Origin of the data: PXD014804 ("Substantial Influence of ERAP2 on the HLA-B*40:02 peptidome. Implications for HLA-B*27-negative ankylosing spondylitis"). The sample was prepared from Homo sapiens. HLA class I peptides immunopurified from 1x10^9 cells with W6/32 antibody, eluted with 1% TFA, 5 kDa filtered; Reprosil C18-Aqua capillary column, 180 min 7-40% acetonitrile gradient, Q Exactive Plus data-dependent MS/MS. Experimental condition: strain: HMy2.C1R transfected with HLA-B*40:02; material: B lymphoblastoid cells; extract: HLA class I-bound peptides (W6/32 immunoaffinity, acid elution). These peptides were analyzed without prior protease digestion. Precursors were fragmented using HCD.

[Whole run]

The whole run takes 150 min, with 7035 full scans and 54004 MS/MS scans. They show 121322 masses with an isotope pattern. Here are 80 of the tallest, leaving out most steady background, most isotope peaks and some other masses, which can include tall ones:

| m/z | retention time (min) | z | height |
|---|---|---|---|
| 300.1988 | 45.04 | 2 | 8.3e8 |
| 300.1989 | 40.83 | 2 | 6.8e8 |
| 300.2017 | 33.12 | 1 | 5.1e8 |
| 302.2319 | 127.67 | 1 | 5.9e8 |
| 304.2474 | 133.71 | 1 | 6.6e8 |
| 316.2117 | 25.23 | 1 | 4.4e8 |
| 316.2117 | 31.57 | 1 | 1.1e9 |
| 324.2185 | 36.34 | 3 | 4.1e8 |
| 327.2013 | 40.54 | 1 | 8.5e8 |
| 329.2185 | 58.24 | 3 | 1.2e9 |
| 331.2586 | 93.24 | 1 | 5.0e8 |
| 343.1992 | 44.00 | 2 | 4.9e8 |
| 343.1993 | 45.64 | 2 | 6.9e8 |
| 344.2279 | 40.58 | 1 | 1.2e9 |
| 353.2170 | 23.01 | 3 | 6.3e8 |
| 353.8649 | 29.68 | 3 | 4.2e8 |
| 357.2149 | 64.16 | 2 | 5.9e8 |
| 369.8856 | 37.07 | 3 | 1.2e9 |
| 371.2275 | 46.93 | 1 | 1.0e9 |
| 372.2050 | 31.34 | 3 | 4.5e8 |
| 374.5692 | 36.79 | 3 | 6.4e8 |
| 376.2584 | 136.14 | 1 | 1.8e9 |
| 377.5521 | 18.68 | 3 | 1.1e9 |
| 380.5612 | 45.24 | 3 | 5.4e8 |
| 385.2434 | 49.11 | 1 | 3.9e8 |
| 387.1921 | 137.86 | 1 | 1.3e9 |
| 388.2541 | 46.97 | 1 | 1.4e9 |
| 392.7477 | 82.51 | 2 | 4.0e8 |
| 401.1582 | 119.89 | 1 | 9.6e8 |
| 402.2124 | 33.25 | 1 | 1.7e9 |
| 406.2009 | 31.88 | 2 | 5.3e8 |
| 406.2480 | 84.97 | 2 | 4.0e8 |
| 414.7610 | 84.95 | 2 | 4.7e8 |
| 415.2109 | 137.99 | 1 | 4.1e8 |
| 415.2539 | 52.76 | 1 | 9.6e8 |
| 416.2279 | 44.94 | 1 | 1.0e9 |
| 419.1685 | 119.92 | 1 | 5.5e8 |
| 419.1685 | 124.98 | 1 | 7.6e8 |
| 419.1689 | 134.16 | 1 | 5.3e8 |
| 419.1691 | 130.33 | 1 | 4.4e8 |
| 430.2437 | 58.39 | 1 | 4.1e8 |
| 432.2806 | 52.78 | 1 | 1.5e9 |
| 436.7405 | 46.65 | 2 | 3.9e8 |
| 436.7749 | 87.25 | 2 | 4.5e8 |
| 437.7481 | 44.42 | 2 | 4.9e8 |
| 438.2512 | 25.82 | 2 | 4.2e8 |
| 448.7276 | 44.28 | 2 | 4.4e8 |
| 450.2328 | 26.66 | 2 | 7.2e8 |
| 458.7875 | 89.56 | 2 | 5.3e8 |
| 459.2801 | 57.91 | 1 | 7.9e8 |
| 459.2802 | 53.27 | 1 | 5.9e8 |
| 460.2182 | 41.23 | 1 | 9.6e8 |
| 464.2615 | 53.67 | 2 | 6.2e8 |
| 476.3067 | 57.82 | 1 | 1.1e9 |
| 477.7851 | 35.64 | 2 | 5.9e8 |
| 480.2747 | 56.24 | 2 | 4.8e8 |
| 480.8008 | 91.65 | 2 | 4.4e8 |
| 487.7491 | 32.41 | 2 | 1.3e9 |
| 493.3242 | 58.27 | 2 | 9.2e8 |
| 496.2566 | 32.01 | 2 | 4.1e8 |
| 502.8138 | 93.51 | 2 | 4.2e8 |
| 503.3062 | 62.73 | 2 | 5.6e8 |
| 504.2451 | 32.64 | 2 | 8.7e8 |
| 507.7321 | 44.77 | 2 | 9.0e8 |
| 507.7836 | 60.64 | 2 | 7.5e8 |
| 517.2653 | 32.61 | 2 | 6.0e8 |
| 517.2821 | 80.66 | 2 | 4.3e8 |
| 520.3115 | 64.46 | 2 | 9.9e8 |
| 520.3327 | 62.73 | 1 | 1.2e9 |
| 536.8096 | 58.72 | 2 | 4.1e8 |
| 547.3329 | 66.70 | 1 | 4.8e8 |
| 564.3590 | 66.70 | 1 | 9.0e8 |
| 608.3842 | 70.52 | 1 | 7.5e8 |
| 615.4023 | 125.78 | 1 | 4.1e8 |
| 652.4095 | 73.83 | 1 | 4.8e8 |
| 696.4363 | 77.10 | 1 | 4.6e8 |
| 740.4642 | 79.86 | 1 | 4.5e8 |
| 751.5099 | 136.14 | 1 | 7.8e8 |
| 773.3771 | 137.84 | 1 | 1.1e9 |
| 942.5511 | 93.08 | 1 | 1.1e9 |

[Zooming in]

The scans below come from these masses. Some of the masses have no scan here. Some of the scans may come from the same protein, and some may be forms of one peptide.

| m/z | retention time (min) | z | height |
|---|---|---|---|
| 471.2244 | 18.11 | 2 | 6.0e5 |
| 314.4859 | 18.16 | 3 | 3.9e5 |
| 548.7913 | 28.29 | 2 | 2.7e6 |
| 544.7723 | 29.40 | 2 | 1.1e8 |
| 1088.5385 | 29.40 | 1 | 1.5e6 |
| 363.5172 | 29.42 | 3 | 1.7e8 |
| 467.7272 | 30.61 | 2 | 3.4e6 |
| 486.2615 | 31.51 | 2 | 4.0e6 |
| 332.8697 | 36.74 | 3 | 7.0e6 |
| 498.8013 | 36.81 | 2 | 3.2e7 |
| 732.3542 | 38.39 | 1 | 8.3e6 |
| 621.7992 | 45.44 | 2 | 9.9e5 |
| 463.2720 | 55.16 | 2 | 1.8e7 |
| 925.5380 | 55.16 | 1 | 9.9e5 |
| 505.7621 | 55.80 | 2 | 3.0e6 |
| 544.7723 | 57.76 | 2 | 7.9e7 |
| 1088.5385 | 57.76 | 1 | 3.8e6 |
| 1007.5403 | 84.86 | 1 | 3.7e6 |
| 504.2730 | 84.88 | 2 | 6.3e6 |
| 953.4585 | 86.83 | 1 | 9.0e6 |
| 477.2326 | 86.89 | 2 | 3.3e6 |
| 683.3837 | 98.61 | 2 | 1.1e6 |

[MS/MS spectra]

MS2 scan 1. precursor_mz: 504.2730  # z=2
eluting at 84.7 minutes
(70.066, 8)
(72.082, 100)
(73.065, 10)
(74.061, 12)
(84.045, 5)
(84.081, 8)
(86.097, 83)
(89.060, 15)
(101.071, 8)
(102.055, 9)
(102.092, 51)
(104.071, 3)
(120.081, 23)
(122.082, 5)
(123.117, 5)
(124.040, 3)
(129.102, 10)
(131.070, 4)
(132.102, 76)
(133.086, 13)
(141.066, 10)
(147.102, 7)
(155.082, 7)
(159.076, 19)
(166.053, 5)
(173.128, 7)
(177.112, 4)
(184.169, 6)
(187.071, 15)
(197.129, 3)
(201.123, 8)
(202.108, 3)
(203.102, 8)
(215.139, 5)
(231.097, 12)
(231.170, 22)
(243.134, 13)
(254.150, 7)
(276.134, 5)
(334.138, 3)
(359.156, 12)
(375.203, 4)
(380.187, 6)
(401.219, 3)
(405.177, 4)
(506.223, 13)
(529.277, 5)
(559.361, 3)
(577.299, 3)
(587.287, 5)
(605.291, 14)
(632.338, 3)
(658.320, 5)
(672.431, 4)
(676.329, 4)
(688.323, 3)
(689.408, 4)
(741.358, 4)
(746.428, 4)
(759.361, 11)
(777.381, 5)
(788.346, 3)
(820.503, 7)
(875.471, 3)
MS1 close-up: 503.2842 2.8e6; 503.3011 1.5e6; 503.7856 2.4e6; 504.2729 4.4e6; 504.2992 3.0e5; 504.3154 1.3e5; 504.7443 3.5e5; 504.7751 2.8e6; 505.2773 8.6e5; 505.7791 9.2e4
Fragment assignments:
132.102	y1
231.170	y2
231.097	b2
359.156	b3
506.223	b4
605.291	b5
676.329	b6
777.381	b7
587.287	b5-H2O
658.320	b6-H2O
759.361	b7-H2O
74.061	a1
203.102	a2
577.299	a5
173.128	internal-TV-CO
201.123	internal-TV
276.134	internal-QF
375.203	internal-QFV
405.177	internal-EQF
72.082	V immonium
84.045	E-H2O immonium
86.097	L/I immonium
101.071	Q immonium
102.055	E immonium
120.081	F immonium
ID: TEQFVATVL [99%]

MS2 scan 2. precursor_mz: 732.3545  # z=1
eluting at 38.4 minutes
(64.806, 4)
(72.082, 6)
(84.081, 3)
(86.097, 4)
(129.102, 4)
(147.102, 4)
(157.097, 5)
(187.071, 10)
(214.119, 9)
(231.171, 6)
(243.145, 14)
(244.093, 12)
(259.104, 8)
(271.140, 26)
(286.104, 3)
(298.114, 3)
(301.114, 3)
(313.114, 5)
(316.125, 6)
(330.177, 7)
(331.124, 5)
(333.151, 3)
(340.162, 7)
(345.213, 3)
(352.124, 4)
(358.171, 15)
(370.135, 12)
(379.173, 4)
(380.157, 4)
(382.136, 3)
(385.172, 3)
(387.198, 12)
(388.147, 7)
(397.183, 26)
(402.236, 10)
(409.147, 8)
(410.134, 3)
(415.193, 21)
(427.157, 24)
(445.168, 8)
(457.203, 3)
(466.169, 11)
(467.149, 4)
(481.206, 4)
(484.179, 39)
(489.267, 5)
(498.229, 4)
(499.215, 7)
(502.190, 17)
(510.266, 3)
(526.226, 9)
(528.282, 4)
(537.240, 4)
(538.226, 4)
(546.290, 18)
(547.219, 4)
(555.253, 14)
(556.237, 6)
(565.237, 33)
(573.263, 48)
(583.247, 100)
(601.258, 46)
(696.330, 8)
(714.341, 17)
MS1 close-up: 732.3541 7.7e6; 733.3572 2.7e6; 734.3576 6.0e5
Fragment assignments:
231.171	y2
345.213	y4
402.236	y5
489.267	y6
546.290	y7
187.071	b2
244.093	b3
331.124	b4
388.147	b5
445.168	b6
502.190	b7
601.258	b8
528.282	y7-H2O
313.114	b4-H2O
370.135	b5-H2O
427.157	b6-H2O
484.179	b7-H2O
583.247	b8-H2O
573.263	a8
714.341	prec-H2O
129.102	internal-GV-CO
157.097	internal-GV
214.119	internal-GGV
259.104	internal-GSGG
271.140	internal-GGGV
72.082	V immonium
86.097	L/I immonium
ID: GEGSGGGVL [99%]

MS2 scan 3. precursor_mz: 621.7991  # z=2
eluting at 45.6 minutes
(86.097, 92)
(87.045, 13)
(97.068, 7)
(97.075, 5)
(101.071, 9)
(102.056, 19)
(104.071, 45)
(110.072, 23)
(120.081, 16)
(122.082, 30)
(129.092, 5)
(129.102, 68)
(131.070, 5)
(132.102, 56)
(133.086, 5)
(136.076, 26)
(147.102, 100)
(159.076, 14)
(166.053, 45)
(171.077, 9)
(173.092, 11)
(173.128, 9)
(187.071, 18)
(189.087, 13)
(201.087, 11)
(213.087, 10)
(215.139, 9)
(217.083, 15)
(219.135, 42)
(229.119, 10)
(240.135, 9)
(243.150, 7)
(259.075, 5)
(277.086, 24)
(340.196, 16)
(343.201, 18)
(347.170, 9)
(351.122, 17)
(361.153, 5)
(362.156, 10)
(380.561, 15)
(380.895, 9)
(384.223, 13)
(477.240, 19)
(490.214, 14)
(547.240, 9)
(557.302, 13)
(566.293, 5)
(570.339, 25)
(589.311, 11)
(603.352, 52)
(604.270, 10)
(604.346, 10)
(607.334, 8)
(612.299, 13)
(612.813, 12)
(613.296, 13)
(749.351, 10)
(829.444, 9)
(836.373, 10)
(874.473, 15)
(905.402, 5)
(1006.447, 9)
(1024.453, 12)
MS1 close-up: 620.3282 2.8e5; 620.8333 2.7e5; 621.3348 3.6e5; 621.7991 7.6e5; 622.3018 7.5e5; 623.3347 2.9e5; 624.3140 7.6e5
Fragment assignments:
132.102	y1
219.135	y2
749.351	b7
836.373	b8
1024.453	b10
240.135	b2-H2O
905.402	b9-H2O
1006.447	b10-H2O
547.240	b11-H2O++
86.097	L/I immonium
102.056	E immonium
120.081	F immonium
ID: KEFSAGESSTSL [85%]

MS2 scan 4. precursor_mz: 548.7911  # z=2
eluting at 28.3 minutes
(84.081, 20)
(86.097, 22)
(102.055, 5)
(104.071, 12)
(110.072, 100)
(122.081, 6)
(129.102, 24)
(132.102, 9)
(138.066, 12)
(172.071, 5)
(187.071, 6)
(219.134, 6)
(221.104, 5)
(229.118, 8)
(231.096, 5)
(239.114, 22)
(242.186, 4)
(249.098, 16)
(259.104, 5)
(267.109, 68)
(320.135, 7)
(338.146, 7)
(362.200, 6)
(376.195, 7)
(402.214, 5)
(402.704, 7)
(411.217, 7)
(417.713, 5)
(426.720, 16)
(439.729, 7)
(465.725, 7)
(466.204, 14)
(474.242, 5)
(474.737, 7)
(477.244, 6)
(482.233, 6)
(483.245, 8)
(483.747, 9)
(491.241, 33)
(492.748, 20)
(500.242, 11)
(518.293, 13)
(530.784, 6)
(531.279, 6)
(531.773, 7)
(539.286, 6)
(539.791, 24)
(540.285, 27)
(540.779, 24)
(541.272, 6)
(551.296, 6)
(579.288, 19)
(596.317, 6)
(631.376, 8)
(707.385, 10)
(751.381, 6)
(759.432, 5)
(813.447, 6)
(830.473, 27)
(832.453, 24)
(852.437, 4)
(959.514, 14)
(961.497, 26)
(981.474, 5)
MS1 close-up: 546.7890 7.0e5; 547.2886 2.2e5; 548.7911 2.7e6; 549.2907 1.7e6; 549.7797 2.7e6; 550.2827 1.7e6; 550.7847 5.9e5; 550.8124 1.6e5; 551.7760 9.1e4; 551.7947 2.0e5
Fragment assignments:
132.102	y1
219.134	y2
518.293	y5
631.376	y6
759.432	y7
830.473	y8
959.514	y9
267.109	b2
338.146	b3
466.204	b4
579.288	b5
707.385	b6
411.217	b7++
439.729	b8++
483.245	b9++
813.447	y8-NH3
249.098	b2-H2O
320.135	b3-H2O
402.214	b7-H2O++
402.704	b7-NH3++
474.242	b9-H2O++
239.114	a2
551.296	a5
172.071	internal-NG
242.186	internal-LK
259.104	internal-NGS
84.081	K-NH3 immonium
86.097	L/I immonium
102.055	E immonium
110.072	H immonium
483.747	b9++ isotope
ID: HEAQLKNGSL [99%]

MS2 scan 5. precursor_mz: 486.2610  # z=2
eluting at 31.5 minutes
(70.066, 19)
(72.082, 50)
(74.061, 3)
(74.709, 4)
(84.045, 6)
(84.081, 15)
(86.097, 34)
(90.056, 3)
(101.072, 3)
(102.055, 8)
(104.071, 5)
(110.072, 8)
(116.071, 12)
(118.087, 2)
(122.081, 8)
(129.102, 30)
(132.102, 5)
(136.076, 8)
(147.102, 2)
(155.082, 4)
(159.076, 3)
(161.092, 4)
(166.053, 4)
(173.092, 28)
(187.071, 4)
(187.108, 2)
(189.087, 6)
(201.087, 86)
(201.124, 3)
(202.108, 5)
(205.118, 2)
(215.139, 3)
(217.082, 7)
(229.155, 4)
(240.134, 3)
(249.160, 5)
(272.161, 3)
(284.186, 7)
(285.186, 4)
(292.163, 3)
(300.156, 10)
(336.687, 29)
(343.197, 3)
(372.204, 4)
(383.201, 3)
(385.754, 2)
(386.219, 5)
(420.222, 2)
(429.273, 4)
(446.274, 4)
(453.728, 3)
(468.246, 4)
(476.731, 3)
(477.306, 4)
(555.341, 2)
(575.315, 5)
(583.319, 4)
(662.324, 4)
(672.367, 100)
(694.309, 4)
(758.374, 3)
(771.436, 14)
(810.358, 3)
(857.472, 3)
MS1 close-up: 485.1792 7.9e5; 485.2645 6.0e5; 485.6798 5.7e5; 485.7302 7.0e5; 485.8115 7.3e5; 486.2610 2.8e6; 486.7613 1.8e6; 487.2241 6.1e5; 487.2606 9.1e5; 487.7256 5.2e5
Fragment assignments:
90.056	y1
446.274	y4
575.315	y5
672.367	y6
336.687	y6++
771.436	y7
386.219	y7++
201.087	b2
300.156	b3
383.201	b7-H2O++
173.092	a2
272.161	a3
201.124	internal-TV
583.319	internal-PERTV
70.066	P immonium
72.082	V immonium
74.061	T immonium
84.045	E-H2O immonium
102.055	E immonium
ID: AEVPERTVA [98%]

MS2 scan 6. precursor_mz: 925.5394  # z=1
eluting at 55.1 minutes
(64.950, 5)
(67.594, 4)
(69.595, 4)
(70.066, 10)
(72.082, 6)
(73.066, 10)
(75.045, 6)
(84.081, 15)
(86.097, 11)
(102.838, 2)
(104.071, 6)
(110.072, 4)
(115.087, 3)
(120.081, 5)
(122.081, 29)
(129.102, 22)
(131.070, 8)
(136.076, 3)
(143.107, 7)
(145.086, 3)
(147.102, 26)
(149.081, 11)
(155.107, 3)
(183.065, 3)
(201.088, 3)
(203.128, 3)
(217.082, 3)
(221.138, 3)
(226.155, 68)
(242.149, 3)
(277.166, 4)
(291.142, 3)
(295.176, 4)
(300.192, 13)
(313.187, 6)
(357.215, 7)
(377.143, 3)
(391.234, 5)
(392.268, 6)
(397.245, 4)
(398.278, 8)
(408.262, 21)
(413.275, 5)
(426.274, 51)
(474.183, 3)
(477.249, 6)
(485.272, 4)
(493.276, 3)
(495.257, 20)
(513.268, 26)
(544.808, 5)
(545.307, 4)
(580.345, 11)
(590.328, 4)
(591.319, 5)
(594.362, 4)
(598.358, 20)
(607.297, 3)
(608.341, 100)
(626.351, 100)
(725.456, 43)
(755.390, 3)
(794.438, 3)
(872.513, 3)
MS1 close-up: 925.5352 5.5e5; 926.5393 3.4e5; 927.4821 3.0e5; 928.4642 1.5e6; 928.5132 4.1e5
Fragment assignments:
300.192	y3
413.275	y4
725.456	y7
201.088	b2
513.268	b5
626.351	b6
794.438	b8
495.257	b5-H2O
608.341	b6-H2O
485.272	a5
598.358	a6
226.155	internal-PK
295.176	internal-PKS-H2O
313.187	internal-PKS
426.274	internal-PKSI
594.362	internal-PKSIPA
70.066	P immonium
84.081	K-NH3 immonium
86.097	L/I immonium
ID: AEPKSIPAL [90%]

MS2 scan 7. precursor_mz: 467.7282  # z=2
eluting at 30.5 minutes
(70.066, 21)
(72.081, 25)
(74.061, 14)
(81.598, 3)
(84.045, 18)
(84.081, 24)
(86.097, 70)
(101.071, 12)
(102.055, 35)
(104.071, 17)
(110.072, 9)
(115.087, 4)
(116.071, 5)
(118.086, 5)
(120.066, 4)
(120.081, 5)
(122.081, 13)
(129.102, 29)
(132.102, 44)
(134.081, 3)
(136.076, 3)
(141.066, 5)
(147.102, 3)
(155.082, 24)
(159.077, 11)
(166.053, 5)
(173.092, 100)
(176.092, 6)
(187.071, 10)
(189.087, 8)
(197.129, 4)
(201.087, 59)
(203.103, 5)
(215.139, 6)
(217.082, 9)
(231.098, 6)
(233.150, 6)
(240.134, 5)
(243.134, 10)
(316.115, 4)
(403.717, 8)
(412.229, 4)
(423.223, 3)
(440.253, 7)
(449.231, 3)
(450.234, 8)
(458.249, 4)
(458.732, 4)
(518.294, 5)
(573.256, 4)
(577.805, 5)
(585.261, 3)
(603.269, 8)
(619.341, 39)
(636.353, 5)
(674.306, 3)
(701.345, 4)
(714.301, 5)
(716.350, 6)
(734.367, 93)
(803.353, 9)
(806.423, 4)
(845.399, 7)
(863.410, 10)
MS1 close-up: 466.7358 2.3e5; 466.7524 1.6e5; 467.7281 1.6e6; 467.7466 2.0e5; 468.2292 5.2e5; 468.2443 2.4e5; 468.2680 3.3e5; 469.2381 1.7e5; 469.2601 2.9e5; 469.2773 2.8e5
Fragment assignments:
132.102	y1
518.294	y4
619.341	y5
734.367	y6
863.410	y7
201.087	b2
316.115	b3
674.306	b6
803.353	b7
243.134	y2-H2O
845.399	y7-H2O
173.092	a2
189.087	internal-DT-CO
203.103	internal-TE-CO
217.082	internal-DT
231.098	internal-TE
74.061	T immonium
84.045	E-H2O immonium
86.097	L/I immonium
102.055	E immonium
ID: AEDTRTEL [99%]

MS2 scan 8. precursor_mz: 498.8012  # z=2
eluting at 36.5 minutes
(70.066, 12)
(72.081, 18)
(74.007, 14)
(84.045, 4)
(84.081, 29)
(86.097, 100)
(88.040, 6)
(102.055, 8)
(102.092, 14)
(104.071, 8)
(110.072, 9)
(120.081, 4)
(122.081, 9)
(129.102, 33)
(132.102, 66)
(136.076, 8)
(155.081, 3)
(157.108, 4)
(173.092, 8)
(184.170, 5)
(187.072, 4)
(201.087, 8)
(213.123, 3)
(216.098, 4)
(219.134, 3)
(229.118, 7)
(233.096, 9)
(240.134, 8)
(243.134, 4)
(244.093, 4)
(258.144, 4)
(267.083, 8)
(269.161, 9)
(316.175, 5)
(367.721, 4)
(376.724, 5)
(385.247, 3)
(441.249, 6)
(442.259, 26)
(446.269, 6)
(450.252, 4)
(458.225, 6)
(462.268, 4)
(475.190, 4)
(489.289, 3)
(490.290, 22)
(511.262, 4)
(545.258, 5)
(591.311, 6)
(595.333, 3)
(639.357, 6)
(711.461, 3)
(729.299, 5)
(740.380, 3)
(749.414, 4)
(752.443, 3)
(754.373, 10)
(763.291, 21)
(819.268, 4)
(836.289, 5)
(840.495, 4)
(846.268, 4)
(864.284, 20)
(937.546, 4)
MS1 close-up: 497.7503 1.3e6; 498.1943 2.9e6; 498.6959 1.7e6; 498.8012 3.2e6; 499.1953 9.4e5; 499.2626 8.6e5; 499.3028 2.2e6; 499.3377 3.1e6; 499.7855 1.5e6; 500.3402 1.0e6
Fragment assignments:
132.102	y1
385.247	y4
711.461	y7
840.495	y8
595.333	b5-NH3
749.414	b7-NH3
490.290	prec-NH3++
70.066	P immonium
72.081	V immonium
84.045	E-H2O immonium
86.097	L/I immonium
102.055	E immonium
ID: REAVRPGVL [95%]

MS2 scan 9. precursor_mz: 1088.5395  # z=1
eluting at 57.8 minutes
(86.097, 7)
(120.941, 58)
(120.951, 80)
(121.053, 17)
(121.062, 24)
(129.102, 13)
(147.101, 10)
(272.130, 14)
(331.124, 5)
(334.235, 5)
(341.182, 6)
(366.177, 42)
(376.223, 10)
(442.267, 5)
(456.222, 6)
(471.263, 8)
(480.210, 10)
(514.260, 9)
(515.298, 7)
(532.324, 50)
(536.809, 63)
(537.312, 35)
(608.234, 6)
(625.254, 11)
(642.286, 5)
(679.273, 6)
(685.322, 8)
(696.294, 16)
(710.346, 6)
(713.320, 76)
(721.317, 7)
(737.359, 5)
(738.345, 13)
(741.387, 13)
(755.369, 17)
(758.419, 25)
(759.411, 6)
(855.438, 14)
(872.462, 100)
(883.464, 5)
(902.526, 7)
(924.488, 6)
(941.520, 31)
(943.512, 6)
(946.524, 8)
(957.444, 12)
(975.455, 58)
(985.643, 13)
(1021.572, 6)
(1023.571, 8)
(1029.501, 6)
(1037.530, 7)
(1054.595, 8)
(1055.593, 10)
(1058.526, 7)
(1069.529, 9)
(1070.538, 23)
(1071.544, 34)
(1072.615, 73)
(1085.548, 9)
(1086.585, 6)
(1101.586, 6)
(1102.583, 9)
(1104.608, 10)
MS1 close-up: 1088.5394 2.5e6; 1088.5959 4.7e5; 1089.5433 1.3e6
Fragment assignments:
376.223	y3
532.324	y4
758.419	y6
872.462	y7
331.124	b3
713.320	b6
957.444	b8
515.298	y4-NH3
741.387	y6-NH3
855.438	y7-NH3
696.294	b6-NH3
685.322	a6
86.097	L/I immonium
ID: SENPERPFL [99%]

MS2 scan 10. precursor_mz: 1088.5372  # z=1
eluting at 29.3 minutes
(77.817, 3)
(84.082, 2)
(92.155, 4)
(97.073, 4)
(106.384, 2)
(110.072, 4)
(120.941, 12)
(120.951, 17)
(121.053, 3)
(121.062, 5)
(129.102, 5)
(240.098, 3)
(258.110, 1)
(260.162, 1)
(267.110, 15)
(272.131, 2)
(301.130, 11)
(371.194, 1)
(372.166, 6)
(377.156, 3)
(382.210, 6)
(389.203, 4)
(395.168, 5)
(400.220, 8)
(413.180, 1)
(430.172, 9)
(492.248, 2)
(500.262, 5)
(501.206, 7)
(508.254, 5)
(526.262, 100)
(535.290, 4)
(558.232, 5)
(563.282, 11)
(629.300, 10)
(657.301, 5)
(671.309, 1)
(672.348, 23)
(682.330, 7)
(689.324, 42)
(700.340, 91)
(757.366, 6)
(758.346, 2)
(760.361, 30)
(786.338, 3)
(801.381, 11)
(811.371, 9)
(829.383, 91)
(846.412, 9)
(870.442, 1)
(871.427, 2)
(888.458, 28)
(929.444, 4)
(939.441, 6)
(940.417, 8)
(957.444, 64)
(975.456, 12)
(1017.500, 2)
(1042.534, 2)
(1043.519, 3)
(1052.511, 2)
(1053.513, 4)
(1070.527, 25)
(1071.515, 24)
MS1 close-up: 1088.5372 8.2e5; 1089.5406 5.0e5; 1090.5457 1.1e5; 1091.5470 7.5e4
Fragment assignments:
260.162	y2
389.203	y3
526.262	y4
689.324	y5
760.361	y6
888.458	y7
1017.500	y8
400.220	b4
563.282	b5
700.340	b6
829.383	b7
957.444	b8
371.194	y3-H2O
508.254	y4-H2O
671.309	y5-H2O
870.442	y7-H2O
871.427	y7-NH3
382.210	b4-H2O
682.330	b6-H2O
811.371	b7-H2O
939.441	b8-H2O
940.417	b8-NH3
535.290	a5
672.348	a6
929.444	a8
1070.527	prec-H2O
1071.515	prec-NH3
240.098	internal-EQ-H2O
258.110	internal-EQ
267.110	internal-HE
301.130	internal-YH
372.166	internal-AYH
377.156	internal-HEQ-H2O
395.168	internal-HEQ
430.172	internal-YHE
492.248	internal-EKAY
500.262	internal-KAYH
501.206	internal-AYHE
558.232	internal-YHEQ
84.082	K-NH3 immonium
110.072	H immonium
ID: AEKAYHEQL [99%]

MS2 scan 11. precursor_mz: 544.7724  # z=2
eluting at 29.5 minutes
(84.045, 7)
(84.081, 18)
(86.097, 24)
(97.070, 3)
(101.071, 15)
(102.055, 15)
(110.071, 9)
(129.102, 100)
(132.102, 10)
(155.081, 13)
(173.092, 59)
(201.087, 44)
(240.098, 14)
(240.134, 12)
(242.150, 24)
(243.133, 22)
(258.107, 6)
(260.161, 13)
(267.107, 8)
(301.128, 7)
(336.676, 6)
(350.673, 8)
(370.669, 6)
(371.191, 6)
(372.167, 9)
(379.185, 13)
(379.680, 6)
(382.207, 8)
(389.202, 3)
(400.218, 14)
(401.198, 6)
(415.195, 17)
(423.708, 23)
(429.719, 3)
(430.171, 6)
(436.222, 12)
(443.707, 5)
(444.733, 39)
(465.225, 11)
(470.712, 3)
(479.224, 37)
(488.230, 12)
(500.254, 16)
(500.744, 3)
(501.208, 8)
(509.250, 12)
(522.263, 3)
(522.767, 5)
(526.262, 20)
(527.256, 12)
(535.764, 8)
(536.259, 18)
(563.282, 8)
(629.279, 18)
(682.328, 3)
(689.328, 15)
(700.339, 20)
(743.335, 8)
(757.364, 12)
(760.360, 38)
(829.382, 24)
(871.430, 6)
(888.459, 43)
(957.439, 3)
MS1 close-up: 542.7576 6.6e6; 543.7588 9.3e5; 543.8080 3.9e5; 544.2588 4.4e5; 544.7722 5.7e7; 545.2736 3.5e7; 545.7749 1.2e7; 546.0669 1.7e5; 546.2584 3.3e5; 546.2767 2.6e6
Same neutral mass as scan 10, in a different charge state and at about the same time. The peaks in common include scan 10's b7, b8, y2, y3, y4, y5, y6 and y7.
Fragment assignments:
132.102	y1
260.161	y2
389.202	y3
526.262	y4
689.328	y5
760.360	y6
888.459	y7
444.733	y7++
509.250	y8++
201.087	b2
400.218	b4
563.282	b5
700.339	b6
350.673	b6++
829.382	b7
415.195	b7++
957.439	b8
479.224	b8++
242.150	y2-H2O
243.133	y2-NH3
371.191	y3-H2O
743.335	y6-NH3
372.167	y6-NH3++
871.430	y7-NH3
436.222	y7-NH3++
500.254	y8-H2O++
500.744	y8-NH3++
382.207	b4-H2O
682.328	b6-H2O
470.712	b8-NH3++
173.092	a2
535.764	prec-H2O++
536.259	prec-NH3++
240.098	internal-EQ-H2O
258.107	internal-EQ
267.107	internal-HE
301.128	internal-YH
430.171	internal-YHE
501.208	internal-AYHE
84.045	E-H2O immonium
84.081	K-NH3 immonium
86.097	L/I immonium
101.071	Q immonium
102.055	E immonium
110.071	H immonium
ID: AEKAYHEQL [99%]

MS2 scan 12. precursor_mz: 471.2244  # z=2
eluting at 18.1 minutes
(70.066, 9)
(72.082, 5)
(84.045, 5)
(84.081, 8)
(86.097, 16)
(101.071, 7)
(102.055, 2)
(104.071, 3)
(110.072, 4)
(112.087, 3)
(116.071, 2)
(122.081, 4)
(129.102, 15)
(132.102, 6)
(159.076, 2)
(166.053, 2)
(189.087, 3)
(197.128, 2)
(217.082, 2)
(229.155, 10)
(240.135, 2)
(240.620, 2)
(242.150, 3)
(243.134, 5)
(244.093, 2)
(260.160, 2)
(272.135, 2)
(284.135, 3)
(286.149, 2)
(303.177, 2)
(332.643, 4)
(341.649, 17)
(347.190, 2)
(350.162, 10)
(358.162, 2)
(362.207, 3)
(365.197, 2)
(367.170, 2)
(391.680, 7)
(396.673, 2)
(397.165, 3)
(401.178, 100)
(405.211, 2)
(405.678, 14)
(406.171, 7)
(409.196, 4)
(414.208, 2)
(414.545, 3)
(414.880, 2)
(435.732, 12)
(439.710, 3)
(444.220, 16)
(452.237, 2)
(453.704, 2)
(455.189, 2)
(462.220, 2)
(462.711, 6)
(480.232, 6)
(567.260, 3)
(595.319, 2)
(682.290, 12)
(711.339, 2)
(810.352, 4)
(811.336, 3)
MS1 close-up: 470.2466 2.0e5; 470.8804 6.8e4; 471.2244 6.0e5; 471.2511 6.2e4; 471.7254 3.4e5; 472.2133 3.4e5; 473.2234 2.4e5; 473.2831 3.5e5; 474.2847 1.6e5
Fragment assignments:
132.102	y1
260.160	y2
462.220	y4
272.135	b2
409.196	b3
480.232	b4
240.620	b4++
567.260	b5
284.135	b5++
682.290	b6
341.649	b6++
810.352	b7
405.678	b7++
242.150	y2-H2O
243.134	y2-NH3
358.162	y3-NH3
332.643	b6-H2O++
396.673	b7-H2O++
397.165	b7-NH3++
452.237	a4
462.711	prec-NH3++
84.045	Q-NH3 immonium
86.097	L/I immonium
101.071	Q immonium
110.072	H immonium
112.087	R-NH3 immonium
ID: RDHASDQL [99%]

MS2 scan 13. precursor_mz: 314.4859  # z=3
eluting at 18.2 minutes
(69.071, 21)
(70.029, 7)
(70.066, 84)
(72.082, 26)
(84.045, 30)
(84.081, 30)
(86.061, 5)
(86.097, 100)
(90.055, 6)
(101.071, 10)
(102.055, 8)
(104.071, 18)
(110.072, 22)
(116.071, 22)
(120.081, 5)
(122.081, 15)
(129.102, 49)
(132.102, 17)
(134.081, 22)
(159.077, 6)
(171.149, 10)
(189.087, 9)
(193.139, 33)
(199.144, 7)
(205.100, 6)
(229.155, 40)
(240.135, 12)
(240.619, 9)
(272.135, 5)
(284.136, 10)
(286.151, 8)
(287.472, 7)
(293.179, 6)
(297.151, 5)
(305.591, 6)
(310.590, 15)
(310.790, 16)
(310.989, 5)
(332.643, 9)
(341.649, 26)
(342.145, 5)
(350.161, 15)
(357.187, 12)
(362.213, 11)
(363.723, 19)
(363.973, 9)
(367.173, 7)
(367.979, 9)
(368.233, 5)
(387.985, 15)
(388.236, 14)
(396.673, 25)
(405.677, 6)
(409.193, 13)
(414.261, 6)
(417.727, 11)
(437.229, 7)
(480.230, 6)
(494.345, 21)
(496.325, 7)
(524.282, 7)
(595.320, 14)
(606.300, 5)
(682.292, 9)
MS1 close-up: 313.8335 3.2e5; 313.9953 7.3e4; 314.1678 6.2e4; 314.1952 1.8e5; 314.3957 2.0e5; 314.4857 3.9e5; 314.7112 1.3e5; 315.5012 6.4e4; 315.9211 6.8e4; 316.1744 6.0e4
The same neutral mass as scan 12, at another charge and at about the same time. Recurring here: that scan's b3, b4, b4++, b5++, b6, b6++, b7++ and y1.
Fragment assignments:
132.102	y1
272.135	b2
409.193	b3
205.100	b3++
480.230	b4
240.619	b4++
284.136	b5++
682.292	b6
341.649	b6++
405.677	b7++
332.643	b6-H2O++
396.673	b7-H2O++
84.045	Q-NH3 immonium
86.097	L/I immonium
101.071	Q immonium
110.072	H immonium
ID: RDHASDQL [99%]

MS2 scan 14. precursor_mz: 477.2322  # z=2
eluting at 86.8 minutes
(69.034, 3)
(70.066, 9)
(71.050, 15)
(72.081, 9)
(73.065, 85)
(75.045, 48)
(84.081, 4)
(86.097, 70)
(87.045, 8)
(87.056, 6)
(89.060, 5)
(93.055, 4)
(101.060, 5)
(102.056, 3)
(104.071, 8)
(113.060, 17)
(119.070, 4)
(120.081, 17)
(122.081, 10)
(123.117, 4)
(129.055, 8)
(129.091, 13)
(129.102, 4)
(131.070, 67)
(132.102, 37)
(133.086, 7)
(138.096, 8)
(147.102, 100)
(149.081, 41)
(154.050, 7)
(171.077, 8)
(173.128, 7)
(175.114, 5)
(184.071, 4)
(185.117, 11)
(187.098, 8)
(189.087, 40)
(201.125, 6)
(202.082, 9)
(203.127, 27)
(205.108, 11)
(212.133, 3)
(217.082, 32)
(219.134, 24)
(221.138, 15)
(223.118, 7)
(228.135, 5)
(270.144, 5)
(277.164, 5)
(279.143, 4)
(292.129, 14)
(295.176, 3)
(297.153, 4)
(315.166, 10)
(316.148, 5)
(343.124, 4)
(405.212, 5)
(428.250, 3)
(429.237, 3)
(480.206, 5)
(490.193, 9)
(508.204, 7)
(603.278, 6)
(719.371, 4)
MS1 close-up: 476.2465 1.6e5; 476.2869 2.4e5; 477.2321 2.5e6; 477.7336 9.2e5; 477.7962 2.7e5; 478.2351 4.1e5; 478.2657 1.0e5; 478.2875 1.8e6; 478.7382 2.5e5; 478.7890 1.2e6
Fragment assignments:
132.102	y1
219.134	y2
217.082	b2
508.204	b5
201.125	y2-H2O
315.166	y3-H2O
316.148	y3-NH3
428.250	y4-H2O
429.237	y4-NH3
719.371	y7-H2O
343.124	b4-H2O
490.193	b5-H2O
603.278	b6-H2O
189.087	a2
480.206	a5
292.129	internal-SGF
405.212	internal-SGFL
86.097	L/I immonium
87.056	N immonium
102.056	E immonium
120.081	F immonium
ID: SESGFLNSL [98%]

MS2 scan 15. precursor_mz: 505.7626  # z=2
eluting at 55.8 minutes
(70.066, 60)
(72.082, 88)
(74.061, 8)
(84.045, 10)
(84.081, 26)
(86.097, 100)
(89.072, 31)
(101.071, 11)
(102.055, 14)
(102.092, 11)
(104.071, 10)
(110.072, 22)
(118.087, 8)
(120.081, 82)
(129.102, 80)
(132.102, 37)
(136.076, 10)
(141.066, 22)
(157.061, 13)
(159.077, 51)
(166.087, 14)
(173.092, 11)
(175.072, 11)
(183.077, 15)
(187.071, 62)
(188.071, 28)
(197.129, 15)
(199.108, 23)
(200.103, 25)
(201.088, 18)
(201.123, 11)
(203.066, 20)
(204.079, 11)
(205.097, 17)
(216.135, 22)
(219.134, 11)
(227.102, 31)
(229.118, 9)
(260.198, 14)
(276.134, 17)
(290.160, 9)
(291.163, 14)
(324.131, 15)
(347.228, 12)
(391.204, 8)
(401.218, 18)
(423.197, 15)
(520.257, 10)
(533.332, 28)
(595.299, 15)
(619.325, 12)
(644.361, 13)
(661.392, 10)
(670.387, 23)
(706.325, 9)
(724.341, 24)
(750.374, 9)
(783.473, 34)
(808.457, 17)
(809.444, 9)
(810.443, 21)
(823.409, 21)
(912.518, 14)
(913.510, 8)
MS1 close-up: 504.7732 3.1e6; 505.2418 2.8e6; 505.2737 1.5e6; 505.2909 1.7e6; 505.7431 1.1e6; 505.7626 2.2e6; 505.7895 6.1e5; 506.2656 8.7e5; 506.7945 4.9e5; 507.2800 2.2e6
Fragment assignments:
132.102	y1
260.198	y2
347.228	y3
533.332	y5
661.392	y6
808.457	y7
203.066	b2
644.361	y6-NH3
175.072	a2
72.082	V immonium
84.045	Q-NH3 immonium
84.081	K-NH3 immonium
86.097	L/I immonium
101.071	Q immonium
120.081	F immonium
ID: SDFQSVSKL [98%]

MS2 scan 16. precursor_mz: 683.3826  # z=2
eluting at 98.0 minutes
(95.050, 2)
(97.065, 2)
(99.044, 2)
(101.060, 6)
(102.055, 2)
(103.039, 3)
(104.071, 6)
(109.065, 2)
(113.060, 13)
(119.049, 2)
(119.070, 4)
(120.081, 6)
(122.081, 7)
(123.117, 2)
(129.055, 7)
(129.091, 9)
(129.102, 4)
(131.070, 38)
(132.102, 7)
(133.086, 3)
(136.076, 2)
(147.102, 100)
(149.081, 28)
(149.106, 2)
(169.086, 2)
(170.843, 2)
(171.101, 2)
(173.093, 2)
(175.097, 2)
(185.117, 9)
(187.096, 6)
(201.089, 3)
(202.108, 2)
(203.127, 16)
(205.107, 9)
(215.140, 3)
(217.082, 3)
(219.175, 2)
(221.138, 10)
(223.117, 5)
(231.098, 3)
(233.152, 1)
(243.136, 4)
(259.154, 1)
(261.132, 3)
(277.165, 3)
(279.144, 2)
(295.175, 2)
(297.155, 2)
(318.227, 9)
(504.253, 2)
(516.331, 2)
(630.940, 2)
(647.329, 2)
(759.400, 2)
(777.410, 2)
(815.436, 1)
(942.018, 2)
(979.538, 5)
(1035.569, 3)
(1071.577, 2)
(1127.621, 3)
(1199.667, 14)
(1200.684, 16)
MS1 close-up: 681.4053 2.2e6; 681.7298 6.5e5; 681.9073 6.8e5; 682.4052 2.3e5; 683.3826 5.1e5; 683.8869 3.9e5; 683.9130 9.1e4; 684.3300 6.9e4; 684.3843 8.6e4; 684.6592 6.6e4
Fragment assignments: no ion series assigned
ID: none found

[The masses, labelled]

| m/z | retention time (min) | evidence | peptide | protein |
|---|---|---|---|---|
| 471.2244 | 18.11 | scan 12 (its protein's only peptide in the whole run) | RDHASDQL | CTBP1 (rests on one peptide) |
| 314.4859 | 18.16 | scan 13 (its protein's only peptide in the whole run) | RDHASDQL | CTBP1 (rests on one peptide) |
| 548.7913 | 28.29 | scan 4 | HEAQLKNGSL | NUDC |
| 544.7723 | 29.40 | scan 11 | AEKAYHEQL | TUBA4A (or a close relative) |
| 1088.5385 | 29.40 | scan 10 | AEKAYHEQL | TUBA4A (or a close relative) |
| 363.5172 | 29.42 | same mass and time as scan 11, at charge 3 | AEKAYHEQL | TUBA4A (or a close relative) |
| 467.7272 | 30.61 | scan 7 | AEDTRTEL | KIFAP3 |
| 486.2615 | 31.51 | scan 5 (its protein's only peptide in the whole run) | AEVPERTVA | PEAK3 (rests on one peptide) |
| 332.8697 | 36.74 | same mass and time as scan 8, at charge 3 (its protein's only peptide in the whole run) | REAVRPGVL | ADO (rests on one peptide) |
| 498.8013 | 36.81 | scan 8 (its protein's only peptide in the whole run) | REAVRPGVL | ADO (rests on one peptide) |
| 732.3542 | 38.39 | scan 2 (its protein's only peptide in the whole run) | GEGSGGGVL | ZNF398 (rests on one peptide) |
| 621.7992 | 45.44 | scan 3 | KEFSAGESSTSL | OSER1 |
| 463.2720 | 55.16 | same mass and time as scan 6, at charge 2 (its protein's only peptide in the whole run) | AEPKSIPAL | CHAMP1 (rests on one peptide) |
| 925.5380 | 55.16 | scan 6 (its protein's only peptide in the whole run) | AEPKSIPAL | CHAMP1 (rests on one peptide) |
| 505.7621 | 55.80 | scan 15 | SDFQSVSKL | OSER1 |
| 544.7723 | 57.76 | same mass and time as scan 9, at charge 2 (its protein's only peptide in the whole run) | SENPERPFL | CCNT1 (rests on one peptide) |
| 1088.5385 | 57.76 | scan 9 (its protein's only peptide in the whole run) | SENPERPFL | CCNT1 (rests on one peptide) |
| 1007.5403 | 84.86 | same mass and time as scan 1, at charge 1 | TEQFVATVL | BRAT1 |
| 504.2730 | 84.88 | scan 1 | TEQFVATVL | BRAT1 |
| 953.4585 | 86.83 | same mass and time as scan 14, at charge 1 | SESGFLNSL | IPCEF1 (or a close relative) |
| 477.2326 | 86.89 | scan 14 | SESGFLNSL | IPCEF1 (or a close relative) |
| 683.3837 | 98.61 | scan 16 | no label | - |

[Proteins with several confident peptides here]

- Scans 3 and 15: 2 peptides of Oxidative stress-responsive serine-rich protein 1 (OSER1, Q9NX31). These scans cover residues 127-138 and 183-191 of its 292 residues.